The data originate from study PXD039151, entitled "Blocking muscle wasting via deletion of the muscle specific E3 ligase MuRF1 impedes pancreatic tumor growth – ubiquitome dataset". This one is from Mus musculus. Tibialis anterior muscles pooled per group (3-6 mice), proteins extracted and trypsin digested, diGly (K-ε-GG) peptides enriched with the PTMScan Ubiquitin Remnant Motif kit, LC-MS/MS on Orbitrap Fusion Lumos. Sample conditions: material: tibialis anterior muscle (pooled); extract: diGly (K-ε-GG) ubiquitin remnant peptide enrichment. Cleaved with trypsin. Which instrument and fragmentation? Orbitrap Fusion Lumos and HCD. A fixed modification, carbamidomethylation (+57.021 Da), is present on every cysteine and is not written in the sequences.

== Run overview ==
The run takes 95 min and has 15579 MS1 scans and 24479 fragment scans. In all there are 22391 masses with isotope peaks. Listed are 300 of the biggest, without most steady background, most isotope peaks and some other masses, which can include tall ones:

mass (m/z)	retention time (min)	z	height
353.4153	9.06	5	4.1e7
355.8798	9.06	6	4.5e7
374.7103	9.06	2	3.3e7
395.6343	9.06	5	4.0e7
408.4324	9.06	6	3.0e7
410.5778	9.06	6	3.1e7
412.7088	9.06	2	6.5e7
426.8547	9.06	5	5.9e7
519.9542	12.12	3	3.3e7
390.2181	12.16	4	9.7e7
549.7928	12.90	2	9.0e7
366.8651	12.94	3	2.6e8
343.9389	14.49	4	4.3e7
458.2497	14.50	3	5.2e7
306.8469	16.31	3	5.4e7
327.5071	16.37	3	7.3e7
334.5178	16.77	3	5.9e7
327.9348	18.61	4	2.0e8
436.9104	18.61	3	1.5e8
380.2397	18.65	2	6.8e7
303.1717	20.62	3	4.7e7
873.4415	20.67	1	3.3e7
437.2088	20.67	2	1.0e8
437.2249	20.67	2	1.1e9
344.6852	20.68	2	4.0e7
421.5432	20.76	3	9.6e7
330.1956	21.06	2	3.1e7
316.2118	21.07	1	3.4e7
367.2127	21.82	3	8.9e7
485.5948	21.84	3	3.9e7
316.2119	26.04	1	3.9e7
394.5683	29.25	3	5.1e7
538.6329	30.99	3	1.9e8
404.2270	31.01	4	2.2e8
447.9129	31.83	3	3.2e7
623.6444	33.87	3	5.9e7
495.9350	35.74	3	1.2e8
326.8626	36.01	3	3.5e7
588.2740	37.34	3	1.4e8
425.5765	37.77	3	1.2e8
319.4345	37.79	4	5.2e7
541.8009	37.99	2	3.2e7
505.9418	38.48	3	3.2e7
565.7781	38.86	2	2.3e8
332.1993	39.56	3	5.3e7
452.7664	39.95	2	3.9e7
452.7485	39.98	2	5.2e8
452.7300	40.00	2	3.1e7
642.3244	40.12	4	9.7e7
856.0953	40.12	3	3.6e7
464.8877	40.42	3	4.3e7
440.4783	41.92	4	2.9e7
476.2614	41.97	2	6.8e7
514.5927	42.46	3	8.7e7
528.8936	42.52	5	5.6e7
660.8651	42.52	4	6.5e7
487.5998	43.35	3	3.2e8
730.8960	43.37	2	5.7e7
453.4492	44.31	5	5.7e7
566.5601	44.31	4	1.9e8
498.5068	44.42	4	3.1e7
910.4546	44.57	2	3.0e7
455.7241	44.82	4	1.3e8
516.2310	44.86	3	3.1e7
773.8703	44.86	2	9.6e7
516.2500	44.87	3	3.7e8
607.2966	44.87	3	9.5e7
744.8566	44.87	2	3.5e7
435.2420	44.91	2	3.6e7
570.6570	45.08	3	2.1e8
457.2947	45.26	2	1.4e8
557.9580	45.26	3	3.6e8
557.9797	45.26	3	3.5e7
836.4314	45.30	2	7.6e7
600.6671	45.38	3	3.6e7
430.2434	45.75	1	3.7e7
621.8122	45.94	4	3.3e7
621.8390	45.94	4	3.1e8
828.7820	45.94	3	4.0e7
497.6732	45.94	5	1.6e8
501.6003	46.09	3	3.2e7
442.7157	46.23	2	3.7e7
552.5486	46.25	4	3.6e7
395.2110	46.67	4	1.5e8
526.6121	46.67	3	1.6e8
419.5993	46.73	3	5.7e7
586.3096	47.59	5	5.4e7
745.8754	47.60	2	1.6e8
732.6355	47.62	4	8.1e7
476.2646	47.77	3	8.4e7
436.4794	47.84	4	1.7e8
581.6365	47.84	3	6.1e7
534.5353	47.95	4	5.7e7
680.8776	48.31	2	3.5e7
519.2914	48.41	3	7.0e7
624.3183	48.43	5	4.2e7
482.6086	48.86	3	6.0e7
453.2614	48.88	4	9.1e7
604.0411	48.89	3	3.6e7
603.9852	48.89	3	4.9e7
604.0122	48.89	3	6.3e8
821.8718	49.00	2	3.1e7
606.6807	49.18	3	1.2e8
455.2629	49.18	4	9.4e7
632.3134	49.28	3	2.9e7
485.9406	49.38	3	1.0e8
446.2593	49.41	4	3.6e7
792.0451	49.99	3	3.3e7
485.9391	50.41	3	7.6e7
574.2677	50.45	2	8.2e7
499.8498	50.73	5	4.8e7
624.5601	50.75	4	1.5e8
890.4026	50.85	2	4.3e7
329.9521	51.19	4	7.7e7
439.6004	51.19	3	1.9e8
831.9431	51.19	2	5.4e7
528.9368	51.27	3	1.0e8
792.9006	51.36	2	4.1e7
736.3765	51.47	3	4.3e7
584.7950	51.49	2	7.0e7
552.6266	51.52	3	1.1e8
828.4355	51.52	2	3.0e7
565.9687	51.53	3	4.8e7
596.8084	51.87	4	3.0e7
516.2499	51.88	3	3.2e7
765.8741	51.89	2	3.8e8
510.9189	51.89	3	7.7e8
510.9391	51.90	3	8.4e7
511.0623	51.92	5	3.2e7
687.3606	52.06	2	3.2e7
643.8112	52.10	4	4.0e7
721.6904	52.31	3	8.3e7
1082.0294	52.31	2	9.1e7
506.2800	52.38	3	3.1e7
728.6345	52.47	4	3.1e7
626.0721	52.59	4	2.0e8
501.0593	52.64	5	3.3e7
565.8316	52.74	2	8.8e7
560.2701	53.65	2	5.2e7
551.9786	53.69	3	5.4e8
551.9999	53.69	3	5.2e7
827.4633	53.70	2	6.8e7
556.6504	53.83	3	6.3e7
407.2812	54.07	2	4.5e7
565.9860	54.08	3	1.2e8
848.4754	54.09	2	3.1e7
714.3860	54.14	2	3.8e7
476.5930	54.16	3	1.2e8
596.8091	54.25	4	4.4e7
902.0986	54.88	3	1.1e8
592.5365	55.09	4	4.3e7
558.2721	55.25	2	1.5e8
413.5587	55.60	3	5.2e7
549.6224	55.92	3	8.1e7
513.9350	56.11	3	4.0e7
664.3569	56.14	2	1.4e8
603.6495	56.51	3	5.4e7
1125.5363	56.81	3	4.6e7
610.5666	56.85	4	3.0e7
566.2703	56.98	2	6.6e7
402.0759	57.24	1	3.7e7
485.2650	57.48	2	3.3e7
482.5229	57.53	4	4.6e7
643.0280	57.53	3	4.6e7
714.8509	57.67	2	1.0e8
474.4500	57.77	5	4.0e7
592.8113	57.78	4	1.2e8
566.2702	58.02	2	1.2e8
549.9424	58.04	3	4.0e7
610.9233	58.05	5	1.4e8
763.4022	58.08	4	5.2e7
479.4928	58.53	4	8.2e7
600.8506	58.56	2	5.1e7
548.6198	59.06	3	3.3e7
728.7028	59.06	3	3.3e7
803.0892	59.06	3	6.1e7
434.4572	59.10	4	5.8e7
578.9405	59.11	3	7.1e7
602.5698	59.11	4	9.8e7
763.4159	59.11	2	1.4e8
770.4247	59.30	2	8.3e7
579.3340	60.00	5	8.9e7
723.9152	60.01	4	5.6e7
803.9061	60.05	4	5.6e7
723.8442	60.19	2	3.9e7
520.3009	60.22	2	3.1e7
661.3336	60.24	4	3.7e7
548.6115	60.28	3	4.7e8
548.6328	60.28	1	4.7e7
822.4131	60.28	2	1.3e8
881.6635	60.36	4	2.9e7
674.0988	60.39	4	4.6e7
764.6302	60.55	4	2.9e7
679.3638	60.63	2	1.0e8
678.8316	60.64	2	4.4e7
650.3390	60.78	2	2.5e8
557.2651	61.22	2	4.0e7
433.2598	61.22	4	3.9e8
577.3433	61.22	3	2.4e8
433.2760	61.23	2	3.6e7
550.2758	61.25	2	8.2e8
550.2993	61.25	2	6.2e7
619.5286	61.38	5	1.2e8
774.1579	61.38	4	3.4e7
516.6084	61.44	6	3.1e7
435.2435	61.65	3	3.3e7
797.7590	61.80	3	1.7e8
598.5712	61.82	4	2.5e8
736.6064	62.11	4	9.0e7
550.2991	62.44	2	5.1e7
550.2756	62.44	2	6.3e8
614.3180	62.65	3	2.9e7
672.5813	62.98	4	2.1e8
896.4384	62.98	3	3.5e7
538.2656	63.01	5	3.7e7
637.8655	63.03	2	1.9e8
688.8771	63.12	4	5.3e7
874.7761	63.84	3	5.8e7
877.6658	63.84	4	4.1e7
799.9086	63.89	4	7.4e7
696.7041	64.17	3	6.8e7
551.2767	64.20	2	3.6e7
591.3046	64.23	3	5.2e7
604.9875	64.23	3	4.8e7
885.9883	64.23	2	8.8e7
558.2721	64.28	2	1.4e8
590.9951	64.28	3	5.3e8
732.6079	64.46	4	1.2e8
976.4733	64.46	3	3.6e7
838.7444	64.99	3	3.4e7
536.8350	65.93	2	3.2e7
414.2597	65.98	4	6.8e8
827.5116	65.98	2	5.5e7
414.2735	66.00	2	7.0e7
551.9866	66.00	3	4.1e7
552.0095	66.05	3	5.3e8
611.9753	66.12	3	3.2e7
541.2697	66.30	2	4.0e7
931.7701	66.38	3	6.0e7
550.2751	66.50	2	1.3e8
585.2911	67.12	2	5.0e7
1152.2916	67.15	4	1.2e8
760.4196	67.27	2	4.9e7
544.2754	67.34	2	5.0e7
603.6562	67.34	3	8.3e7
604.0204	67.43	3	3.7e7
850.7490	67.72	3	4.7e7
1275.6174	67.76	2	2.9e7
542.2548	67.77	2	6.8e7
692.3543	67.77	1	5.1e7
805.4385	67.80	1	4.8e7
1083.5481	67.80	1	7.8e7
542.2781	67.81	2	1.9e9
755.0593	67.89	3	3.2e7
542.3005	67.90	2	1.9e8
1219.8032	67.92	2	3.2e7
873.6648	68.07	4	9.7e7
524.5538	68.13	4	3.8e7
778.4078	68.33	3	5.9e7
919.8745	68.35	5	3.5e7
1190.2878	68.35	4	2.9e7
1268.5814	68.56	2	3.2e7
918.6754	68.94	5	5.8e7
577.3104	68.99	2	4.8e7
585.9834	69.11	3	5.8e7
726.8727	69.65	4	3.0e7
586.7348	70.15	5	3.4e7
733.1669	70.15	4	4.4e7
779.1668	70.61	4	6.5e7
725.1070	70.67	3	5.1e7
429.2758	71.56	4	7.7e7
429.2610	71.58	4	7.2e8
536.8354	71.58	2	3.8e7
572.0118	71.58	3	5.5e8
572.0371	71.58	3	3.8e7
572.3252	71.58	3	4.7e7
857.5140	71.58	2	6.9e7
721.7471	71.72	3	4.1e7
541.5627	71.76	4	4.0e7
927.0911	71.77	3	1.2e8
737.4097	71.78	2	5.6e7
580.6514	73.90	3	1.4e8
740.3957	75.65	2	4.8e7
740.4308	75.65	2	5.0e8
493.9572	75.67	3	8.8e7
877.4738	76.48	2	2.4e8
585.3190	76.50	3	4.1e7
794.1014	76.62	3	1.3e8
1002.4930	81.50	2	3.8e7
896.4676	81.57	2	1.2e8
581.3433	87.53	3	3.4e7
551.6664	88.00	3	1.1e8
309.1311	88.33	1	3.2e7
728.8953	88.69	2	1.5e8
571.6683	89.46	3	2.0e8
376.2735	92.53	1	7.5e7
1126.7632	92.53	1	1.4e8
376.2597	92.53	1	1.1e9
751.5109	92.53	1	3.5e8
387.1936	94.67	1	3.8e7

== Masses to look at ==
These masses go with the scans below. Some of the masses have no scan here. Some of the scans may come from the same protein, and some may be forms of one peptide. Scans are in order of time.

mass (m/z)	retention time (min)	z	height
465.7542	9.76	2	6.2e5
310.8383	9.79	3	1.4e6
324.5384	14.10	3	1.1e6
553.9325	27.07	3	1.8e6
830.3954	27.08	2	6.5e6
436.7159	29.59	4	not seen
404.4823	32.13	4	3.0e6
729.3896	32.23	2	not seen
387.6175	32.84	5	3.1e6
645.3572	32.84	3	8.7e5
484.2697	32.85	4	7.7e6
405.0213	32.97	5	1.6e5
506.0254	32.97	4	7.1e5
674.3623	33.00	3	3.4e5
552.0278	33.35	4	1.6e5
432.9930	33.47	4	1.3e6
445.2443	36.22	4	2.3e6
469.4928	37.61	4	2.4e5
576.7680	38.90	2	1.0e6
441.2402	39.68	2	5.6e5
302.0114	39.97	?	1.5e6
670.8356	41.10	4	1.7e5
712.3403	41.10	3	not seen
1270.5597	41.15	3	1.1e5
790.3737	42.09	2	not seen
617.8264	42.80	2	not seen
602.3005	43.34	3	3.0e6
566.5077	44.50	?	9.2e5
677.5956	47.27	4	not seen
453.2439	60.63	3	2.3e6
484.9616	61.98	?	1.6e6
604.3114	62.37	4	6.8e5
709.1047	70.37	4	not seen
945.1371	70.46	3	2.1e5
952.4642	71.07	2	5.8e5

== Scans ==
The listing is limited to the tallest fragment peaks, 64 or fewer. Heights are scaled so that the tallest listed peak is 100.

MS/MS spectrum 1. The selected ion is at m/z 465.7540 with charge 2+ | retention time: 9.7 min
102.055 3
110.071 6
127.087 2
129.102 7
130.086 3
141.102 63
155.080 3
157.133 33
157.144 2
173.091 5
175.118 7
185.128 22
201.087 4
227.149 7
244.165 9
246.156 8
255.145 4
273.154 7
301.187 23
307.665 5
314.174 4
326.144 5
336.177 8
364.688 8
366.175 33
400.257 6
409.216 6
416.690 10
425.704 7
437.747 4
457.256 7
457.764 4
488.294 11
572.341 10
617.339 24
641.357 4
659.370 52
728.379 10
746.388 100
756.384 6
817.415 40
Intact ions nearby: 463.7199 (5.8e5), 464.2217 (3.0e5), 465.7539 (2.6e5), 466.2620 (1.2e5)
Proposed peptides:
* LAEEK[+114.0429]AR (confidence 98%)
Peak annotations: 102.055 is immonium E, 157.133 is a2, 173.091 is internal-AE-28, 175.118 is y1, 185.128 is b2, 201.087 is internal-AE, 246.156 is y2, 314.174 is b3, 364.688 is y5-18^2, 409.216 is y6^2, 488.294 is y3, 617.339 is y4, 728.379 is y5-18, 746.388 is y5, 756.384 is b6, 817.415 is y6

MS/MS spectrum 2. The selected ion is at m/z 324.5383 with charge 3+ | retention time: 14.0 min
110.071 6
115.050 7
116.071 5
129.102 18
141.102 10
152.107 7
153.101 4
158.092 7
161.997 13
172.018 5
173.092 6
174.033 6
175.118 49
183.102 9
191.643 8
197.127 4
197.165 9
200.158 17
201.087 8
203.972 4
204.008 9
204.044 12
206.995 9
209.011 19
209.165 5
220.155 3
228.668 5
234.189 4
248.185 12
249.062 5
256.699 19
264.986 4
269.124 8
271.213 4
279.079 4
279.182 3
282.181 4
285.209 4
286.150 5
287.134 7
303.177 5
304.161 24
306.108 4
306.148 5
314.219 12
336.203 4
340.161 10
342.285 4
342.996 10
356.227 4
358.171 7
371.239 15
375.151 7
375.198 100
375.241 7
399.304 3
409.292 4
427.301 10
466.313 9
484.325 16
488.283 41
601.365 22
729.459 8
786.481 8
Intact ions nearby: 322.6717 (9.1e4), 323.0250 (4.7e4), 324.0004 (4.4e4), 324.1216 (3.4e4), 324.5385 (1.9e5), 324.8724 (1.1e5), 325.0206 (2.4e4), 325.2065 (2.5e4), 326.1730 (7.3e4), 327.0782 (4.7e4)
Proposed peptides:
* KK[+114.0429]ILAER (confidence 50%)
* K[+114.0429]KILAER (confidence 50%)
Localization is not certain.
Peak annotations for the first candidate: 158.092 is y1-17, 173.092 is internal-AE-28, 175.118 is y1, 201.087 is internal-AE, 286.150 is y2-18, 287.134 is y2-17, 304.161 is y2, 356.227 is internal-K[+114.0429]I, 358.171 is y3-17, 371.239 is b2, 375.198 is y3, 466.313 is b3-18, 484.325 is b3, 488.283 is y4, 601.365 is y5

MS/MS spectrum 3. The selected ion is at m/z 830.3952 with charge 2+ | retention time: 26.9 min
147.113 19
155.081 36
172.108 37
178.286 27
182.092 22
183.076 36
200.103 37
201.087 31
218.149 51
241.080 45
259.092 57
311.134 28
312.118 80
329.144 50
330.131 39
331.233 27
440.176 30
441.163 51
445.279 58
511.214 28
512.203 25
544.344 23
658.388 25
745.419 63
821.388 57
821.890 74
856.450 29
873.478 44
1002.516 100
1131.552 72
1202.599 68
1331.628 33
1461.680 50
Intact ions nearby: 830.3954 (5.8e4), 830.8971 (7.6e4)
Proposed peptides:
* QAEEAEEQSNVNLAK (confidence 99%)
Peak annotations: 147.113 is y1, 172.108 is a2, 182.092 is b2-18, 183.076 is b2-17, 200.103 is b2, 201.087 is internal-AE, 218.149 is y2, 241.080 is internal-EE-18, 259.092 is internal-EE, 311.134 is b3-18, 312.118 is b3-17, 329.144 is b3, 330.131 is internal-AEE, 331.233 is y3, 440.176 is b4-18, 441.163 is b4-17, 445.279 is y4, 511.214 is b5-18, 512.203 is b5-17, 544.344 is y5, 658.388 is y6, 745.419 is y7, 821.388 is prec-18^2, 821.890 is prec-17^2, 856.450 is y8-17, 873.478 is y8, 1002.516 is y9, 1131.552 is y10, 1202.599 is y11, 1331.628 is y12

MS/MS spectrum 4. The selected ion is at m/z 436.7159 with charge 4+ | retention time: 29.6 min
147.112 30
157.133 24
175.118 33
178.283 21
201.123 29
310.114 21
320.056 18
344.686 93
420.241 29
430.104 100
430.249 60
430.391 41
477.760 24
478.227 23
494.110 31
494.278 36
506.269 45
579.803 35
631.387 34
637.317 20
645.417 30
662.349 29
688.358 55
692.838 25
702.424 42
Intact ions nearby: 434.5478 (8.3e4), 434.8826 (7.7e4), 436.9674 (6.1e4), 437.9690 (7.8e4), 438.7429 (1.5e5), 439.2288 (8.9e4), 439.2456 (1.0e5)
Proposed peptides:
* LDNQDFGDHATLK[+114.0429]R (confidence 99%)
Peak annotations: 175.118 is y1, 201.123 is a2, 310.114 is internal-GDH, 420.241 is y6^2, 477.760 is y7^2, 506.269 is y8^2, 579.803 is y9^2, 631.387 is y4, 637.317 is y10^2, 692.838 is y11-17^2, 702.424 is y5

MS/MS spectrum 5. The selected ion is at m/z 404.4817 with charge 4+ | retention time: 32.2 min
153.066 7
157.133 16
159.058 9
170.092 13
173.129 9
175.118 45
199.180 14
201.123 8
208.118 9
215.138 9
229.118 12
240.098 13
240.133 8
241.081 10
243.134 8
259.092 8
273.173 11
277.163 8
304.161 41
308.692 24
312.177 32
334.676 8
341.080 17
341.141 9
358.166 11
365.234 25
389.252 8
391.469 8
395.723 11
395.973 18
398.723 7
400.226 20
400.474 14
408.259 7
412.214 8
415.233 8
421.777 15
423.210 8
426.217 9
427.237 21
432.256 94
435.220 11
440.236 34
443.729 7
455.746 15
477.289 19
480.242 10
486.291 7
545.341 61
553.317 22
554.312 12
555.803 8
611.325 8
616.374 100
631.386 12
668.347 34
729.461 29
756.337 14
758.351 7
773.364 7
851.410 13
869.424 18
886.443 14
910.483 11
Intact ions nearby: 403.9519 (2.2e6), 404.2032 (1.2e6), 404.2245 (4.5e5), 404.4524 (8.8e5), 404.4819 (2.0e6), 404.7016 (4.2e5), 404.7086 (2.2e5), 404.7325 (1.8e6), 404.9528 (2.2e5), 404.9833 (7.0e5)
Proposed peptides:
* KKEEEELIALKER (confidence 99%)
Peak annotations: 175.118 is y1, 208.118 is y3-17^2, 215.138 is internal-EL-28, 241.081 is internal-EE-18, 243.134 is internal-EL, 259.092 is internal-EE, 273.173 is y4^2, 304.161 is y2, 308.692 is y5^2, 365.234 is y6^2, 400.226 is prec-17^4, 400.474 is prec-17^4+i, 415.233 is y3-17, 421.777 is y7^2, 432.256 is y3, 435.220 is b7-17^2, 443.729 is b7^2, 477.289 is y8-18^2, 486.291 is y8^2, 545.341 is y4, 616.374 is y5, 729.461 is y6, 756.337 is b6-17, 773.364 is b6, 869.424 is b7-17, 886.443 is b7

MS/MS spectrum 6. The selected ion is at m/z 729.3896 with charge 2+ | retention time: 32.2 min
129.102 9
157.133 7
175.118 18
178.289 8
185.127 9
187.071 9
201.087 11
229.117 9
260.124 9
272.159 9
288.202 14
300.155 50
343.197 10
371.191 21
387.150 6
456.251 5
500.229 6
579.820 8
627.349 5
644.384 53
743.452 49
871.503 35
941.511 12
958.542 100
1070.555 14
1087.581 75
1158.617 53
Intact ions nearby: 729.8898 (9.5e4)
Proposed peptides:
* ADIAESQVNK[+114.0429]LR (confidence 99%)
Peak annotations: 157.133 is internal-IA-28, 175.118 is y1, 185.127 is internal-IA, 187.071 is b2, 201.087 is internal-AE, 229.117 is internal-DI, 272.159 is a3, 288.202 is y2, 300.155 is b3, 343.197 is a4, 371.191 is b4, 500.229 is b5, 579.820 is y9^2, 627.349 is y4-17, 644.384 is y4, 743.452 is y5, 871.503 is y6, 941.511 is y7-17, 958.542 is y7, 1070.555 is y8-17, 1087.581 is y8, 1158.617 is y9

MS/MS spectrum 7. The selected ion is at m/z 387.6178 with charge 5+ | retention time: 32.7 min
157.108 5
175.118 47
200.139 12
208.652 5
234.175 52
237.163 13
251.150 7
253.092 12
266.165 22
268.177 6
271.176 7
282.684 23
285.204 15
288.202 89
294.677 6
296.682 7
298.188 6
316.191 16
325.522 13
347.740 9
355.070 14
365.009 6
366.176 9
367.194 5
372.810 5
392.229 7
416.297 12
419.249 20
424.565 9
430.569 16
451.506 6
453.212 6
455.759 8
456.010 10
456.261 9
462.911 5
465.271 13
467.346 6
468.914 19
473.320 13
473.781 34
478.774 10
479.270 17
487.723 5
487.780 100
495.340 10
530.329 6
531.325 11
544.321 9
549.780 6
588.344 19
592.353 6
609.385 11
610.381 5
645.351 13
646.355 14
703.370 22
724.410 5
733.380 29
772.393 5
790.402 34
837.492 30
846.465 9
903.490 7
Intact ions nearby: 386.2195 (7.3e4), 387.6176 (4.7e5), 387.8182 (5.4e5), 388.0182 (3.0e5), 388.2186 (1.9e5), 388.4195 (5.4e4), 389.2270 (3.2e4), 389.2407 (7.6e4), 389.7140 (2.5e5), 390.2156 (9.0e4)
Proposed peptides:
* RKPLNIDHLSDDK[+114.0429]LR (confidence 60%)
* RK[+114.0429]PLNIDHLSDDKLR (confidence 35%)
Localization is not certain.
Peak annotations for the first candidate: 157.108 is y1-18, 175.118 is y1, 251.150 is internal-HL, 253.092 is internal-DH, 268.177 is b2-17, 271.176 is y2-17, 285.204 is b2, 288.202 is y2, 296.682 is b5-17^2, 325.522 is b8^3, 366.176 is internal-IDH, 392.229 is b10^3, 419.249 is b7^2, 430.569 is b11^3, 453.212 is internal-DHLS, 467.346 is a4, 468.914 is b12^3, 478.774 is b8-18^2, 479.270 is b8-17^2, 487.780 is b8^2, 495.340 is b4, 544.321 is b9^2, 592.353 is b5-17, 609.385 is b5, 645.351 is b11^2, 837.492 is b7

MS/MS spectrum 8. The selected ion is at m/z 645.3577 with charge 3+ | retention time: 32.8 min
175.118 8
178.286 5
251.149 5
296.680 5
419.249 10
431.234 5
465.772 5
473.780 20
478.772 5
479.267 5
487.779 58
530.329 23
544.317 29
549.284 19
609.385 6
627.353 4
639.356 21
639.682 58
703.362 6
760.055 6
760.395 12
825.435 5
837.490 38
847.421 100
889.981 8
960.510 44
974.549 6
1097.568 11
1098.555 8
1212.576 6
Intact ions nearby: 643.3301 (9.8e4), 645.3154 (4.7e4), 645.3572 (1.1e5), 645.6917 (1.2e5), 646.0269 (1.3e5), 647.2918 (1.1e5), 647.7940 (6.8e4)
Proposed peptides:
* RKPLNIDHLSDDK[+114.0429]LR (confidence 99%)
Peak annotations: 175.118 is y1, 251.149 is internal-HL, 296.680 is b5-17^2, 419.249 is b7^2, 478.772 is b8-18^2, 479.267 is b8-17^2, 487.779 is b8^2, 544.317 is b9^2, 549.284 is y8^2, 609.385 is b5, 627.353 is y4-18, 639.356 is prec-18^3, 639.682 is prec-17^3, 760.395 is y5, 825.435 is y13^2, 837.490 is b7, 847.421 is y6, 960.510 is y7, 974.549 is b8, 1097.568 is y8, 1212.576 is y9

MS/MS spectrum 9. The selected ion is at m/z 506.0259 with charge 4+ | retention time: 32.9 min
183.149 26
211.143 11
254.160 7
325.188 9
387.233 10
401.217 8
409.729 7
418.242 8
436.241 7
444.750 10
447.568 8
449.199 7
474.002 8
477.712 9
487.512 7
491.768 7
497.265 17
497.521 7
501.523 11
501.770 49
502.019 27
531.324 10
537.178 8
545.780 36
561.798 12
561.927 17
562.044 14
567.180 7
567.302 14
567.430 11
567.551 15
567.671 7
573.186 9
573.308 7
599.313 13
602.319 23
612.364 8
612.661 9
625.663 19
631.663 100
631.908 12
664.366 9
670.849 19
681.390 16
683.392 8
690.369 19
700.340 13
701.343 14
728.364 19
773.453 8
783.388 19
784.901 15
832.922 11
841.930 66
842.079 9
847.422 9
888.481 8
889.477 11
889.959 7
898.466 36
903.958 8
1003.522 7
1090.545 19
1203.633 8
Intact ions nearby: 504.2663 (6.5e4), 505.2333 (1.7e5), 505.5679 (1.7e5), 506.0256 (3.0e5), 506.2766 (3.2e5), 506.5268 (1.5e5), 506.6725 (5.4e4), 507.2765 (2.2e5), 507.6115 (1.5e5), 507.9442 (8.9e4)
Proposed peptides:
* KPLNIDHLSDDK[+114.0429]LRDK (confidence 99%)
Peak annotations: 183.149 is internal-PL-28, 211.143 is internal-PL, 325.188 is internal-PLN, 387.233 is y5^2, 401.217 is y3-17, 409.729 is b7^2, 418.242 is y3, 436.241 is y6-17^2, 444.750 is y6^2, 447.568 is y10^3, 474.002 is y15^4, 501.523 is prec-18^4, 501.770 is prec-17^4, 502.019 is prec-17^4+i, 531.324 is y4, 545.780 is y8^2, 567.302 is b10^2, 599.313 is y14^3, 602.319 is y9^2, 625.663 is b15^3, 631.663 is y15^3, 664.366 is b6-17, 670.849 is y10^2, 681.390 is b6, 728.364 is y11^2, 773.453 is y5, 784.901 is y12^2, 832.922 is y13-18^2, 841.930 is y13^2, 888.481 is y6, 889.477 is y14-18^2, 889.959 is y14-17^2, 898.466 is y14^2, 1003.522 is y7, 1090.545 is y8, 1203.633 is y9

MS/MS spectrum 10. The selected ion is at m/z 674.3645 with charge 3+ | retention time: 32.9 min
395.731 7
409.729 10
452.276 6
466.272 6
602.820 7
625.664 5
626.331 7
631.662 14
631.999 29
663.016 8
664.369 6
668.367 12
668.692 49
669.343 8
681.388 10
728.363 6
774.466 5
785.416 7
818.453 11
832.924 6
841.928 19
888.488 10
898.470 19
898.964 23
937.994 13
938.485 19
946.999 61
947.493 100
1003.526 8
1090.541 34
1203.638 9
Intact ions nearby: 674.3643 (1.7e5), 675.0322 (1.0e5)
The same neutral mass as scan 9, in a different charge state and at about the same time. Shared peaks include scan 9's y6, y7, y8, y9, y11^2, y13^2, y14^2 and y15^3.
Proposed peptides:
* KPLNIDHLSDDK[+114.0429]LRDK (confidence 99%)
Peak annotations: 409.729 is b7^2, 466.272 is b8^2, 631.662 is y15^3, 631.999 is y15^3+i, 664.369 is b6-17, 668.367 is prec-18^3, 668.692 is prec-17^3, 681.388 is b6, 728.363 is y11^2, 818.453 is b7, 832.924 is y13-18^2, 841.928 is y13^2, 888.488 is y6, 898.470 is y14^2, 937.994 is b15^2, 938.485 is y15-17^2, 946.999 is y15^2, 947.493 is y15^2+i, 1003.526 is y7, 1090.541 is y8, 1203.638 is y9

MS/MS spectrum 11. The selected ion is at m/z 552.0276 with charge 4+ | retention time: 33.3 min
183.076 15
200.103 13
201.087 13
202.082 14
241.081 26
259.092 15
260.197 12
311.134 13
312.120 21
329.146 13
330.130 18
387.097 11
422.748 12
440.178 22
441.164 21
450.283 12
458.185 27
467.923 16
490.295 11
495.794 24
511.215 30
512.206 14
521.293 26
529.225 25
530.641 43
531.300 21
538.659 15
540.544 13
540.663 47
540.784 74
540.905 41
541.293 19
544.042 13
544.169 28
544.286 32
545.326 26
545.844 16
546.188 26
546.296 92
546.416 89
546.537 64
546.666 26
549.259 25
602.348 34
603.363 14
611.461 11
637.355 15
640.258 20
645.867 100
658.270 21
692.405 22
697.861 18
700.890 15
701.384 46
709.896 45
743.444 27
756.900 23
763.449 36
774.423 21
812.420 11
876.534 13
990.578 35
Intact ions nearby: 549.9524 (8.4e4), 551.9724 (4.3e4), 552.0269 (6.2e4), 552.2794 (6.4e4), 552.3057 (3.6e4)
Compared with scan 3, this peptide measures about 545.31 Da heavier. Recurring here: scan 3's b2 and b3. Moved by the same mass: scan 3's y2 to 763.449 (y5 here), y3 to 876.534 (y6 here), y4 to 990.578 (y7 here).
Proposed peptides:
* QAEEAEEQSNVNLAK[+114.0429]FRK (confidence 99%)
Peak annotations: 183.076 is b2-17, 200.103 is b2, 201.087 is internal-AE, 202.082 is internal-SN, 241.081 is internal-EE-18, 259.092 is internal-EE, 311.134 is b3-18, 312.120 is b3-17, 329.146 is b3, 330.130 is internal-AEE, 440.178 is b4-18, 441.164 is b4-17, 450.283 is y3, 458.185 is b4, 495.794 is y7^2, 511.215 is b5-18, 512.206 is b5-17, 529.225 is b5, 545.326 is y8^2, 602.348 is y9^2, 637.355 is y10-17^2, 640.258 is b6-18, 645.867 is y10^2, 658.270 is b6, 700.890 is y11-18^2, 701.384 is y11-17^2, 709.896 is y11^2, 763.449 is y5, 774.423 is y12^2, 876.534 is y6, 990.578 is y7

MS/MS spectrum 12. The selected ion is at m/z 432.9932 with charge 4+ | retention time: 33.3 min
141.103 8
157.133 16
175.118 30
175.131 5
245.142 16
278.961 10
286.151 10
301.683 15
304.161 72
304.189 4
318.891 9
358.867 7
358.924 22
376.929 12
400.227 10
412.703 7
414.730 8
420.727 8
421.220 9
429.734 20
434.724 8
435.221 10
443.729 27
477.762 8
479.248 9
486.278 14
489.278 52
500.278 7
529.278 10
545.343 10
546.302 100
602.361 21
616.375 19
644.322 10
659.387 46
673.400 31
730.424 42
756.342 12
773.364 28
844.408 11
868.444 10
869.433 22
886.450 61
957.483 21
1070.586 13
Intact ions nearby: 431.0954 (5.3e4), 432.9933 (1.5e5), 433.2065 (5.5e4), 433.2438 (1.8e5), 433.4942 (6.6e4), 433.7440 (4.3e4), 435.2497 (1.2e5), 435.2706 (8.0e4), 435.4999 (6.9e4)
Compared with scan 5, this peptide measures about 114.05 Da heavier. Recurring here: scan 5's b6, b7, b7^2, y1 and y2. Shifted by that mass: that scan's y3 to 546.302, y4 to 659.387, y5 to 730.424.
Proposed peptides:
* KKEEEELIALK[+114.0429]ER (confidence 99%)
Peak annotations: 175.118 is y1, 286.151 is y2-18, 304.161 is y2, 434.724 is b7-18^2, 435.221 is b7-17^2, 443.729 is b7^2, 500.278 is b8^2, 529.278 is y3-17, 546.302 is y3, 644.322 is b5, 659.387 is y4, 730.424 is y5, 756.342 is b6-17, 773.364 is b6, 868.444 is b7-18, 869.433 is b7-17, 886.450 is b7, 1070.586 is b9

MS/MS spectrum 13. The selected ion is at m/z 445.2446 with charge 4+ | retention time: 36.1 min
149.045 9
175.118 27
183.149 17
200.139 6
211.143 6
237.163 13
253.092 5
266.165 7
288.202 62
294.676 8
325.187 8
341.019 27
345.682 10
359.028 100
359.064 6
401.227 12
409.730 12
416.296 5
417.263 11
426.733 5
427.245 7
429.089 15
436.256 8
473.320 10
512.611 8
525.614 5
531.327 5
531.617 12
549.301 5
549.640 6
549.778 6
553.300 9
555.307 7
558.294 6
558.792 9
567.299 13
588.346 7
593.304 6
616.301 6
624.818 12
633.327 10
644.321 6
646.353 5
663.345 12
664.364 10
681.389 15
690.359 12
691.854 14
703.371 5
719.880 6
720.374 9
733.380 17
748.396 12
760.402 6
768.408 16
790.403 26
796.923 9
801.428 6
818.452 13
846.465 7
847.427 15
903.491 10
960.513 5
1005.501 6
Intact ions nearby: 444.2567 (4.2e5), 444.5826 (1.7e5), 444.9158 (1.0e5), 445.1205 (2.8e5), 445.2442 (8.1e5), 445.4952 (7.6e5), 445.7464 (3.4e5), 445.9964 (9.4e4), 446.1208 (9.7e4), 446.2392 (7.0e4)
Compared with scan 8, the neutral mass is about 156.10 Da lighter. Shared peaks include scan 8's y1, y5, y6 and y7. Moved by the same mass, divided by the ion's charge: scan 8's b7 to 681.389 (b6 here), b8 to 818.452 (b7 here), b8^2 to 409.730 (b7^2 here).
Proposed peptides:
* KPLNIDHLSDDK[+114.0429]LR (confidence 80%)
* K[+114.0429]PLNIDHLSDDKLR (confidence 15%)
Localization is not certain.
Peak annotations for the first candidate: 175.118 is y1, 288.202 is y2, 325.187 is internal-PLN, 409.730 is b7^2, 436.256 is b4-17, 553.300 is internal-PLNID, 558.294 is b10-18^2, 558.792 is b10-17^2, 567.299 is b10^2, 616.301 is b11-17^2, 624.818 is b11^2, 663.345 is y10^2, 664.364 is b6-17, 681.389 is b6, 690.359 is internal-PLNIDH, 720.374 is y11^2, 760.402 is y5, 768.408 is y12-17^2, 801.428 is b7-17, 818.452 is b7, 847.427 is y6, 960.513 is y7

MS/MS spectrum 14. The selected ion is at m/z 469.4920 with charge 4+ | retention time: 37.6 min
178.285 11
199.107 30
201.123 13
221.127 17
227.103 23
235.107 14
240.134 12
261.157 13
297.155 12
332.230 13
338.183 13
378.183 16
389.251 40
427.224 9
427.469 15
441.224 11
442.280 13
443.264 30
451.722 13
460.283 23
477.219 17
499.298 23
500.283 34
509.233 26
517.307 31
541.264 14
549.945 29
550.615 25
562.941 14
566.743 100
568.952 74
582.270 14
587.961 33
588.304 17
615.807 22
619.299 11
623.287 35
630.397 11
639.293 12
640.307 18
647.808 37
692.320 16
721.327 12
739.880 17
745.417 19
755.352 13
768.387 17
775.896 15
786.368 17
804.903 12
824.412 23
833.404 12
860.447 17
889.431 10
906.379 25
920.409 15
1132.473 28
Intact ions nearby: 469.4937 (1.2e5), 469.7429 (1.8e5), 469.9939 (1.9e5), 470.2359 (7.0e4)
Proposed peptides:
* IPEGEKVDFDDIQK[+114.0429]K (confidence 65%)
* IPEGEKVDFDDIQKK[+114.0429] (confidence 30%)
Localization is not certain.
Peak annotations for the first candidate: 389.251 is y2, 441.224 is y14^4, 499.298 is y3-18, 500.283 is y3-17, 517.307 is y3, 541.264 is internal-PEGEK, 587.961 is y14^3, 623.287 is b11^2, 630.397 is y4, 739.880 is y11^2, 745.417 is y5, 768.387 is y12^2, 860.447 is y6

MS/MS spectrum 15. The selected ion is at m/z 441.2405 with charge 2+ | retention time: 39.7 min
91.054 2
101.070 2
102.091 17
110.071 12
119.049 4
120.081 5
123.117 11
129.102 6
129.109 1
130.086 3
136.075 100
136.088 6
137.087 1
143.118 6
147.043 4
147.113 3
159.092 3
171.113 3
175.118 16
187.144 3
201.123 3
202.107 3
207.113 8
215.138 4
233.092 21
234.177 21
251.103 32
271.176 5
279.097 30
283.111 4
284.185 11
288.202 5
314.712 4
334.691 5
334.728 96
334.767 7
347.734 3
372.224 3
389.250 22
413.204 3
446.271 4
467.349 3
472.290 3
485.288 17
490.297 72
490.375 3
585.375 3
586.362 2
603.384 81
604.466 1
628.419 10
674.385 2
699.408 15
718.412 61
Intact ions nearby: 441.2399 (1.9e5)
Proposed peptides:
* YDITTLR (confidence 99%)
Peak annotations: 136.075 is immonium Y, 175.118 is y1, 187.144 is internal-IT-28, 215.138 is internal-IT, 251.103 is a2, 271.176 is y2-17, 279.097 is b2, 288.202 is y2, 372.224 is y3-17, 389.250 is y3, 472.290 is y4-18, 490.297 is y4, 585.375 is y5-18, 586.362 is y5-17, 603.384 is y5, 718.412 is y6

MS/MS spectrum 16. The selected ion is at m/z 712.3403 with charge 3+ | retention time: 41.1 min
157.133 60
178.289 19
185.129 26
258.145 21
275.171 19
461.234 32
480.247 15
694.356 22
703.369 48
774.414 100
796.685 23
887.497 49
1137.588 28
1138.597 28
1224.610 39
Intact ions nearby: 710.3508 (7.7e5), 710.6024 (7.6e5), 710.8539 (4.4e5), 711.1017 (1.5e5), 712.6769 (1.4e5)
Proposed peptides:
* ALSSM[+15.9949]GANYSSYLAK[+114.0429]ADQK (confidence 99%)
Peak annotations: 157.133 is a2, 185.129 is b2, 258.145 is y2-17, 275.171 is y2, 461.234 is y4, 694.356 is y11^2, 703.369 is y5, 774.414 is y6, 887.497 is y7, 1137.588 is y9, 1138.597 is y9+i, 1224.610 is y10

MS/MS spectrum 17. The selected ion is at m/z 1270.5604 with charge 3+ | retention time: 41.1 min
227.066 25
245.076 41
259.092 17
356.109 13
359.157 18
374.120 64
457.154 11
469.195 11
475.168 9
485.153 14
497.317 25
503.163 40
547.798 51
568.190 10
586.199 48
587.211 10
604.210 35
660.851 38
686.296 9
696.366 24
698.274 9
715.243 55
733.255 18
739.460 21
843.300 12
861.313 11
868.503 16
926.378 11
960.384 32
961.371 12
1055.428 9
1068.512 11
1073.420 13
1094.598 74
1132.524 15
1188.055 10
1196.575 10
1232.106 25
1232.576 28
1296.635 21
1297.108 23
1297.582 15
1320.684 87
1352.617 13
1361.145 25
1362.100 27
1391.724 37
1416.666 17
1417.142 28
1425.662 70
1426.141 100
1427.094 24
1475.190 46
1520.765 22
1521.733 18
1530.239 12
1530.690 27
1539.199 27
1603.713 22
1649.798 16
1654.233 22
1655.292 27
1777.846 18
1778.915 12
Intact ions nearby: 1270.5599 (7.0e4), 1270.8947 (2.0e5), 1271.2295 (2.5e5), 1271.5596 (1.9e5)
Proposed peptides:
* [+42.0106]-SDEETEQVEEEAQEEEVQEEAPEPEEK[+114.0429]PRPK (confidence 99%)
Peak annotations: 227.066 is b2-18, 245.076 is b2, 259.092 is internal-EE, 356.109 is b3-18, 359.157 is internal-TEQ, 374.120 is b3, 475.168 is a4, 485.153 is b4-18, 497.317 is y4, 503.163 is b4, 547.798 is y8^2, 586.199 is b5-18, 604.210 is b5, 660.851 is y10^2, 696.366 is y11^2, 715.243 is b6-18, 733.255 is b6, 739.460 is y5, 843.300 is b7-18, 861.313 is b7, 868.503 is y6, 960.384 is b8, 1094.598 is y8, 1132.524 is y18^2, 1188.055 is y19-17^2, 1196.575 is y19^2, 1232.106 is y20^2, 1320.684 is y10, 1352.617 is y22-17^2, 1361.145 is y22^2, 1391.724 is y11, 1416.666 is y23-18^2, 1417.142 is y23-17^2, 1425.662 is y23^2, 1475.190 is y24^2, 1520.765 is y12, 1530.690 is y25-17^2, 1539.199 is y25^2, 1603.713 is y26^2, 1649.798 is y13, 1654.233 is y27^2, 1777.846 is y14

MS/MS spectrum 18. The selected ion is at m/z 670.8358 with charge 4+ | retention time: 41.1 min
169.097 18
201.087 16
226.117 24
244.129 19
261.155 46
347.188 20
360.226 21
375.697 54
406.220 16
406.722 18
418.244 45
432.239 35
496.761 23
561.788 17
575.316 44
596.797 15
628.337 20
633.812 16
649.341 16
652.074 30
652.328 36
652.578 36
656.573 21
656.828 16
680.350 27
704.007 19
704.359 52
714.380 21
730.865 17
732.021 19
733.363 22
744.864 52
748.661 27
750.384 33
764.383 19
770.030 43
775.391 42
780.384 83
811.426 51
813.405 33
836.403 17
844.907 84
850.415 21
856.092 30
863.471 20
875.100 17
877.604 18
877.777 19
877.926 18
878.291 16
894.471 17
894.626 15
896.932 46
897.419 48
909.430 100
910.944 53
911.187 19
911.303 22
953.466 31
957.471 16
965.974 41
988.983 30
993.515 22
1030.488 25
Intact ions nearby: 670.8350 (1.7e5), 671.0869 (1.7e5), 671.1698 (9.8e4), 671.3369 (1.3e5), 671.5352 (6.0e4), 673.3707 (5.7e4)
Proposed peptides:
* K[+114.0429]IQHELEEAEERADIAESQVNK (confidence 50%)
* K[+114.0429]LQHELEEAEERADIAESQVNK (confidence 50%)
Mass alone cannot separate the I and L versions.
Peak annotations for the first candidate: 201.087 is internal-EA, 244.129 is y2-17, 261.155 is y2, 360.226 is y3, 375.697 is b5^2, 432.239 is b6^2, 496.761 is b7^2, 575.316 is y5, 596.797 is b9^2, 680.350 is y12^2, 704.359 is y6, 733.363 is b5-17, 744.864 is y13^2, 750.384 is b5, 775.391 is y7, 780.384 is y14^2, 813.405 is y21^3, 836.403 is y15-17^2, 844.907 is y15^2, 863.471 is b6, 896.932 is b14^2, 909.430 is y16^2, 953.466 is b15^2, 957.471 is y17-17^2, 965.974 is y17^2, 988.983 is b16^2, 1030.488 is y18^2

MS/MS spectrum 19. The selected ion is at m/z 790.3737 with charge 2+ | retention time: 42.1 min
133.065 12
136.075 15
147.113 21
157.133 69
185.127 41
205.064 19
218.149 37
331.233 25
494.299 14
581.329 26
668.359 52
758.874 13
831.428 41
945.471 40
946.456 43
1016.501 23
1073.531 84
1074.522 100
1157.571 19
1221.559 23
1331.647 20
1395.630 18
Proposed peptides:
* ALSSM[+15.9949]GANYSSYLAK via the M+1 peak (confidence 60%)
* ALSSM[+15.9949]GAN[+0.9840]YSSYLAK (confidence 20%)
Either deamidation, or the instrument picked a heavier isotope.
Peak annotations for the first candidate: 136.075 is immonium Y, 147.113 is y1, 157.133 is a2, 185.127 is b2, 205.064 is internal-M[+15.9949]G, 218.149 is y2, 331.233 is y3, 494.299 is y4, 581.329 is y5, 668.359 is y6, 831.428 is y7, 945.471 is y8, 1016.501 is y9, 1073.531 is y10

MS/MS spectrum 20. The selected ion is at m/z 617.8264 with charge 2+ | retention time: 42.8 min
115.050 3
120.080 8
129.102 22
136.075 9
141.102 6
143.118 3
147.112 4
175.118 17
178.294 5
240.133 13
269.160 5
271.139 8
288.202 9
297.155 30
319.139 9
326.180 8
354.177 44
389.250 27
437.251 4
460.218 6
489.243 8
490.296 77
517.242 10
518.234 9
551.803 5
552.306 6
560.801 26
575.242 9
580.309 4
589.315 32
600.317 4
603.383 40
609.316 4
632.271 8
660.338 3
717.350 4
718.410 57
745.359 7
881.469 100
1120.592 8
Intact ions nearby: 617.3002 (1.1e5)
Relative to scan 15, the neutral mass is about 353.17 Da heavier. The peaks in common include scan 15's y1, y2, y3, y4, y5 and y6. Moved by the same mass: that scan's b2 to 632.271 (b4 here).
Proposed peptides:
* [-17.0265]-QK[+114.0429]YDITTLR (confidence 99%)
Peak annotations: 136.075 is immonium Y, 175.118 is y1, 288.202 is y2, 326.180 is a2, 354.177 is b2, 389.250 is y3, 489.243 is a3, 490.296 is y4, 517.242 is b3, 603.383 is y5, 609.316 is prec-17^2, 632.271 is b4, 718.410 is y6, 745.359 is b5, 881.469 is y7

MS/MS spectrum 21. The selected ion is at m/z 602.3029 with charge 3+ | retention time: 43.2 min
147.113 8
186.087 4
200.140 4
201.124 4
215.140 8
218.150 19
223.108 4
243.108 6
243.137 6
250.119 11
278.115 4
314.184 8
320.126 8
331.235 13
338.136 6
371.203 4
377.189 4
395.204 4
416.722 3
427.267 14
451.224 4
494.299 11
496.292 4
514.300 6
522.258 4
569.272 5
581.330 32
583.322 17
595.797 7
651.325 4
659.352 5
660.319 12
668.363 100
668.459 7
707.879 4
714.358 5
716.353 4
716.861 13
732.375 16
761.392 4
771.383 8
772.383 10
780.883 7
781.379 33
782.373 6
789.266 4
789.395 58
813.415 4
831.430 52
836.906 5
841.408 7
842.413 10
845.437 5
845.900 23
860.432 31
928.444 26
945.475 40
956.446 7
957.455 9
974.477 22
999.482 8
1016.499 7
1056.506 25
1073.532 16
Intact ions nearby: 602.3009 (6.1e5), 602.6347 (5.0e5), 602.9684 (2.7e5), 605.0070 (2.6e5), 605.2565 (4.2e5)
Proposed peptides:
* K[+114.0429]ALSSMGANYSSYLAK (confidence 99%)
Peak annotations: 147.113 is y1, 186.087 is internal-AN, 200.140 is y2-18, 201.124 is y2-17, 218.150 is y2, 243.108 is internal-GAN, 250.119 is internal-NY-28, 278.115 is internal-NY, 314.184 is b2, 320.126 is internal-YSS-18, 331.235 is y3, 338.136 is internal-YSS, 395.204 is b7^2, 427.267 is b3, 494.299 is y4, 496.292 is b4-18, 514.300 is b4, 569.272 is b10^2, 581.330 is y5, 583.322 is b5-18, 668.363 is y6, 714.358 is b6-18, 732.375 is b6, 771.383 is b7-18, 789.395 is b7, 813.415 is y7-18, 831.430 is y7, 842.413 is b8-18, 860.432 is b8, 928.444 is y8-17, 945.475 is y8, 957.455 is b9-17, 974.477 is b9, 999.482 is y9-17, 1016.499 is y9, 1056.506 is y10-17, 1073.532 is y10

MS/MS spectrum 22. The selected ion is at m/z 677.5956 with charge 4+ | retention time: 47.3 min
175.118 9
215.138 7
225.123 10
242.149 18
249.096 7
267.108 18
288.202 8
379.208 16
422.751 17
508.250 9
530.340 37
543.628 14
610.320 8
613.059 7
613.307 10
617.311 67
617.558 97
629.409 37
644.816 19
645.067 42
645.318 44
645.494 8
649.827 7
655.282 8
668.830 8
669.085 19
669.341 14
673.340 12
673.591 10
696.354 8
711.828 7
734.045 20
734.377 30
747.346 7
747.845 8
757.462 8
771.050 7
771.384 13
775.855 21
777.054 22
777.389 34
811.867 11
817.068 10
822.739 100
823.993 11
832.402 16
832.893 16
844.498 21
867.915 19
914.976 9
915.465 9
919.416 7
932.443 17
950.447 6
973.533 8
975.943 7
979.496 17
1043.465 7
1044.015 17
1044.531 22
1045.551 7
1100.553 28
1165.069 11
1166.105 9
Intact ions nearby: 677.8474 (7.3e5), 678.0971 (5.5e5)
Proposed peptides:
* IQHELEEAEERADIAESQVNKLR (confidence 50%)
* LQHELEEAEERADIAESQVNKLR (confidence 50%)
Mass alone cannot separate the I and L versions.
Peak annotations for the first candidate: 175.118 is y1, 225.123 is b2-17, 242.149 is b2, 249.096 is internal-HE-18, 267.108 is internal-HE, 288.202 is y2, 379.208 is b3, 422.751 is y7^2, 508.250 is b4, 530.340 is y4, 543.628 is y14^3, 610.320 is y16^3, 617.311 is y21^4, 617.558 is y21^4+i, 629.409 is y5, 673.340 is prec-17^4, 673.591 is prec-17^4+i, 696.354 is y18^3, 734.045 is y19^3, 734.377 is y19^3+i, 757.462 is y6, 775.855 is b13^2, 777.054 is y20^3, 777.389 is y20^3+i, 822.739 is y21^3, 832.402 is b14^2, 844.498 is y7, 867.915 is b15^2, 914.976 is y16^2, 932.443 is b16^2, 950.447 is b8, 973.533 is y8, 975.943 is b17^2, 979.496 is y17^2, 1044.015 is y18^2, 1100.553 is y19^2, 1165.069 is y20^2

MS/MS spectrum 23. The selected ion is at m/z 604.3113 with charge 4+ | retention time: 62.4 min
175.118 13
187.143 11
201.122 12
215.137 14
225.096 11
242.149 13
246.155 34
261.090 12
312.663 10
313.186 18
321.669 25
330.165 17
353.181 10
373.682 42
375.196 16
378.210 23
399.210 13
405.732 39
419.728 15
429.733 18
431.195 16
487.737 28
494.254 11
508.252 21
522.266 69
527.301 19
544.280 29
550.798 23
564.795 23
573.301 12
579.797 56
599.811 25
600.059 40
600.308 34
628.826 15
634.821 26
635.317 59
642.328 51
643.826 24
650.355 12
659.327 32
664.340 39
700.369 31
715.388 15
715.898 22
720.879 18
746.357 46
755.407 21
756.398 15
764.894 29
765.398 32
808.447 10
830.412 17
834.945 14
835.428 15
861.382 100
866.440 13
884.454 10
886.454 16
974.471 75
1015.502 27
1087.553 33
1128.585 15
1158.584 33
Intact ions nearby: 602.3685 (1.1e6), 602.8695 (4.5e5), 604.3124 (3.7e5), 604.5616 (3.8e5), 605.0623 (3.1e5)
Proposed peptides:
* RQNKDLMELQALIDSHFEAR (confidence 99%)
Peak annotations: 175.118 is y1, 225.096 is internal-SH, 242.149 is internal-LQ, 246.155 is y2, 261.090 is internal-ME, 312.663 is b5-18^2, 313.186 is internal-LQA, 321.669 is b5^2, 330.165 is y5^2, 373.682 is y6^2, 375.196 is y3, 378.210 is b6^2, 399.210 is b3, 431.195 is y7^2, 487.737 is y8^2, 508.252 is b8^2, 522.266 is y4, 527.301 is b4, 544.280 is y9^2, 564.795 is b9^2, 579.797 is y10^2, 599.811 is prec-18^4, 600.059 is prec-17^4, 600.308 is prec-17^4+i, 628.826 is b10^2, 634.821 is y11-18^2, 635.317 is y11-17^2, 642.328 is b5, 643.826 is y11^2, 659.327 is y5, 664.340 is b11^2, 700.369 is y12^2, 720.879 is b12^2, 746.357 is y6, 755.407 is b6, 764.894 is y13^2, 765.398 is y13^2+i, 830.412 is y14^2, 834.945 is b14^2, 861.382 is y7, 886.454 is b7, 974.471 is y8, 1015.502 is b8, 1087.553 is y9, 1128.585 is b9, 1158.584 is y10

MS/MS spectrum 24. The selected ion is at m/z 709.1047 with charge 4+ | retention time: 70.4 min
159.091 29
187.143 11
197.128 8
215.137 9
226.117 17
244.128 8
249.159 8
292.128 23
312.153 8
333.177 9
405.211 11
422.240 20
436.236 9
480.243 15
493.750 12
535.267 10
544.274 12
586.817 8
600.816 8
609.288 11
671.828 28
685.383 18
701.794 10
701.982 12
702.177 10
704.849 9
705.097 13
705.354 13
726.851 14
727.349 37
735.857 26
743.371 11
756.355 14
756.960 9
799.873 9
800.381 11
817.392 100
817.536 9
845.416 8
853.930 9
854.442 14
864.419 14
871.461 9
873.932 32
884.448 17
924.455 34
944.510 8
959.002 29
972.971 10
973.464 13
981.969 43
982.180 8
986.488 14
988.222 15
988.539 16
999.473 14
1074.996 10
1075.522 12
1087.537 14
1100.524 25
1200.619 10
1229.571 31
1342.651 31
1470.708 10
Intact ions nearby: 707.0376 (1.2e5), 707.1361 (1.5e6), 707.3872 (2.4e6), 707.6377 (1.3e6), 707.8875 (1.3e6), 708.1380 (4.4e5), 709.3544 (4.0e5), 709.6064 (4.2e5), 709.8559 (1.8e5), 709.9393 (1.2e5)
Proposed peptides:
* DKAKELWDTLYQLETDKFEFGEK (confidence 99%)
Peak annotations: 159.091 is immonium W, 187.143 is internal-TL-28, 197.128 is internal-TL-18, 215.137 is internal-TL, 226.117 is b2-18, 244.128 is b2, 292.128 is internal-YQ, 333.177 is y3, 405.211 is internal-LYQ, 436.236 is b7^2, 480.243 is y4, 493.750 is b8^2, 535.267 is b9-18^2, 544.274 is b9^2, 600.816 is b10^2, 609.288 is y5, 671.828 is y11^2, 685.383 is b6, 704.849 is prec-17^4, 705.097 is prec-17^4+i, 705.354 is prec-17^4+2i, 726.851 is y12-18^2, 727.349 is y12-17^2, 735.857 is y12^2, 756.355 is y6, 817.392 is y13^2, 854.442 is b7-17, 871.461 is b7, 873.932 is y14^2, 884.448 is y7, 924.455 is y15^2, 972.971 is y16-18^2, 973.464 is y16-17^2, 981.969 is y16^2, 986.488 is b8, 999.473 is y8, 1087.537 is b9, 1100.524 is y9, 1200.619 is b10, 1229.571 is y10, 1342.651 is y11, 1470.708 is y12

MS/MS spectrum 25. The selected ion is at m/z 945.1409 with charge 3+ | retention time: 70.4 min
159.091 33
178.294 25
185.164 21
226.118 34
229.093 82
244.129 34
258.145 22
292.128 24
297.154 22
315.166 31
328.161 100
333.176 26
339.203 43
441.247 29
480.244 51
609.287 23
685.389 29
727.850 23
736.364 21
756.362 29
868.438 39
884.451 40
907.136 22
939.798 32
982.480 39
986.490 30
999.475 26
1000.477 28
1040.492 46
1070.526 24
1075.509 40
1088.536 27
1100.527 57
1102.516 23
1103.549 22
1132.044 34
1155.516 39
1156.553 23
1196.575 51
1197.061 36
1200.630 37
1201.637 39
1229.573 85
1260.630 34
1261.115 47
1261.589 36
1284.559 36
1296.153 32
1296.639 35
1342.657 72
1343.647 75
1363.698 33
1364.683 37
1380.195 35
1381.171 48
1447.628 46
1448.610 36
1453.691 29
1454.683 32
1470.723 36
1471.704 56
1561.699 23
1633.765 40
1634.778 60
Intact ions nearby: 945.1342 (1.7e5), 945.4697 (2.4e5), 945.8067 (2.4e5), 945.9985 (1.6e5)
The same neutral mass as scan 24, at another charge and at about the same time. Shared peaks include that scan's y5, y6, y7, y8, y9, y10, y11 and y12.
Proposed peptides:
* DKAKELWDTLYQLETDKFEFGEK (confidence 90%)
Peak annotations: 159.091 is immonium W, 226.118 is b2-18, 244.129 is b2, 258.145 is y2-18, 297.154 is b3-18, 315.166 is b3, 333.176 is y3, 480.244 is y4, 609.287 is y5, 685.389 is b6, 756.362 is y6, 884.451 is y7, 986.490 is b8, 999.475 is y8, 1000.477 is y8+i, 1070.526 is b9-17, 1100.527 is y9, 1200.630 is b10, 1201.637 is b10+i, 1229.573 is y10, 1342.657 is y11, 1363.698 is b11, 1453.691 is y12-17, 1454.683 is y12-17+i, 1470.723 is y12, 1633.765 is y13, 1634.778 is y13+i

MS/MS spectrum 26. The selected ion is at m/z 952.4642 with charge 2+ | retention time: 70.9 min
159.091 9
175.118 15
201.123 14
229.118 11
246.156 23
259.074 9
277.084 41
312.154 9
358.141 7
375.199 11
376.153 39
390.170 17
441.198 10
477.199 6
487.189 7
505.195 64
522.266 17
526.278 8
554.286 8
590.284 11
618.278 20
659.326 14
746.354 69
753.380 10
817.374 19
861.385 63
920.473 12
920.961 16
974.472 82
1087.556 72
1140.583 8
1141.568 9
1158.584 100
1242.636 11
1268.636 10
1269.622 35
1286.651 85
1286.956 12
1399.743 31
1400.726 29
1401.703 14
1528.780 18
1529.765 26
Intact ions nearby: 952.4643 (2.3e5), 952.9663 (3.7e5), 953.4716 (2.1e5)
Against scan 23, the neutral mass is about 510.30 Da lighter. Recurring here: that scan's y1, y2, y3, y4, y5, y7, y8 and y9. Moved by the same mass: that scan's b7 to 376.153 (b3 here), b8 to 505.195 (b4 here), b9 to 618.278 (b5 here).
Proposed peptides:
* DLM[+15.9949]ELQALIDSHFEAR (confidence 99%)
Peak annotations: 175.118 is y1, 201.123 is a2, 229.118 is b2, 246.156 is y2, 259.074 is internal-M[+15.9949]E-18, 277.084 is internal-M[+15.9949]E, 312.154 is b3-64, 358.141 is b3-18, 375.199 is y3, 376.153 is b3, 390.170 is internal-LM[+15.9949]E, 441.198 is b4-64, 477.199 is a4, 487.189 is b4-18, 505.195 is b4, 522.266 is y4, 554.286 is b5-64, 590.284 is a5, 618.278 is b5, 659.326 is y5, 753.380 is b7-64, 817.374 is b7, 861.385 is y7, 974.472 is y8, 1087.556 is y9, 1141.568 is y10-17, 1158.584 is b10, 1268.636 is y11-18, 1269.622 is y11-17, 1286.651 is y11, 1399.743 is y12, 1528.780 is y13

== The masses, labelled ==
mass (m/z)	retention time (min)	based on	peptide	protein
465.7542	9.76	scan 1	LAEEK[+114.0429]AR	Tnnt3 (or a close relative)
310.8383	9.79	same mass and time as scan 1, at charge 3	LAEEK[+114.0429]AR	Tnnt3 (or a close relative)
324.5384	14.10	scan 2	KK[+114.0429]ILAER (site uncertain)	Tnnt3 (or a close relative)
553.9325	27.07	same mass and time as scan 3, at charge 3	QAEEAEEQSNVNLAK	Myh4 (or a close relative)
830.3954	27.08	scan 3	QAEEAEEQSNVNLAK	Myh4 (or a close relative)
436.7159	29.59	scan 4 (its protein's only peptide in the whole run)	LDNQDFGDHATLK[+114.0429]R	Serpinf2 (rests on one peptide)
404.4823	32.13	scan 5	KKEEEELIALKER	Tnnt3
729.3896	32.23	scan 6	ADIAESQVNK[+114.0429]LR	Myh4 (or a close relative)
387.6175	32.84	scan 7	RKPLNIDHLSDDK[+114.0429]LR (site uncertain)	Tnnt3
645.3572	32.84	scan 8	RKPLNIDHLSDDK[+114.0429]LR	Tnnt3
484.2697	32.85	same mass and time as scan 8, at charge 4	RKPLNIDHLSDDK[+114.0429]LR	Tnnt3
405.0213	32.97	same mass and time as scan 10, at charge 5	KPLNIDHLSDDK[+114.0429]LRDK	Tnnt3
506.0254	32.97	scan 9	KPLNIDHLSDDK[+114.0429]LRDK	Tnnt3
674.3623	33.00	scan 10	KPLNIDHLSDDK[+114.0429]LRDK	Tnnt3
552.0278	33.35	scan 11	QAEEAEEQSNVNLAK[+114.0429]FRK	Myh4 (or a close relative)
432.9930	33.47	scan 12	KKEEEELIALK[+114.0429]ER	Tnnt3
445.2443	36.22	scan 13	KPLNIDHLSDDK[+114.0429]LR (site uncertain)	Tnnt3
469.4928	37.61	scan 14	IPEGEKVDFDDIQK[+114.0429]K (site uncertain)	Tnnt3
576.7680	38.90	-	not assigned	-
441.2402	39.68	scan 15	YDITTLR	Tnnt3
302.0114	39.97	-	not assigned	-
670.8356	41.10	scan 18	K[+114.0429]IQHELEEAEERADIAESQVNK (I or L uncertain)	Myh4 (or a close relative)
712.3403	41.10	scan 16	ALSSM[+15.9949]GANYSSYLAK[+114.0429]ADQK	Tnnt3
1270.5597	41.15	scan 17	[+42.0106]-SDEETEQVEEEAQEEEVQEEAPEPEEK[+114.0429]PRPK	a variant or close relative of Tnnt3
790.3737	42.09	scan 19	ALSSM[+15.9949]GANYSSYLAK via the M+1 peak (uncertain)	Tnnt3, if the peptide is right
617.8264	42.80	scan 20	[-17.0265]-QK[+114.0429]YDITTLR	Tnnt3
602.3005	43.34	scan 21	K[+114.0429]ALSSMGANYSSYLAK	Tnnt3
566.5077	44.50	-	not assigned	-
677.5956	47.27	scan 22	IQHELEEAEERADIAESQVNKLR (I or L uncertain)	Myh4 (or a close relative)
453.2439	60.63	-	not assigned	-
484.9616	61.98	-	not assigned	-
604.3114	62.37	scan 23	RQNKDLMELQALIDSHFEAR	Tnnt3
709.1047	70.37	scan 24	DKAKELWDTLYQLETDKFEFGEK	Tnnt3
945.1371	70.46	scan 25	DKAKELWDTLYQLETDKFEFGEK	Tnnt3
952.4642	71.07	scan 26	DLM[+15.9949]ELQALIDSHFEAR	Tnnt3

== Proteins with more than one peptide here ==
- Scans 1, 2, 5, 7, 8, 9, 10, 12, 13, 14, 15, 16, 17, 20, 21, 23, 24, 25 and 26: 15 peptides of Troponin T, fast skeletal muscle (Tnnt3, Q9QZ47) or of its close relatives. Scan 19 may belong here too.
- Scans 3, 6, 11, 18 and 22: 5 peptides of Myosin-4 (Myh4, Q5SX39). These scans cover residues 1885-1925 of its 1939 residues. Each could also come from a close relative.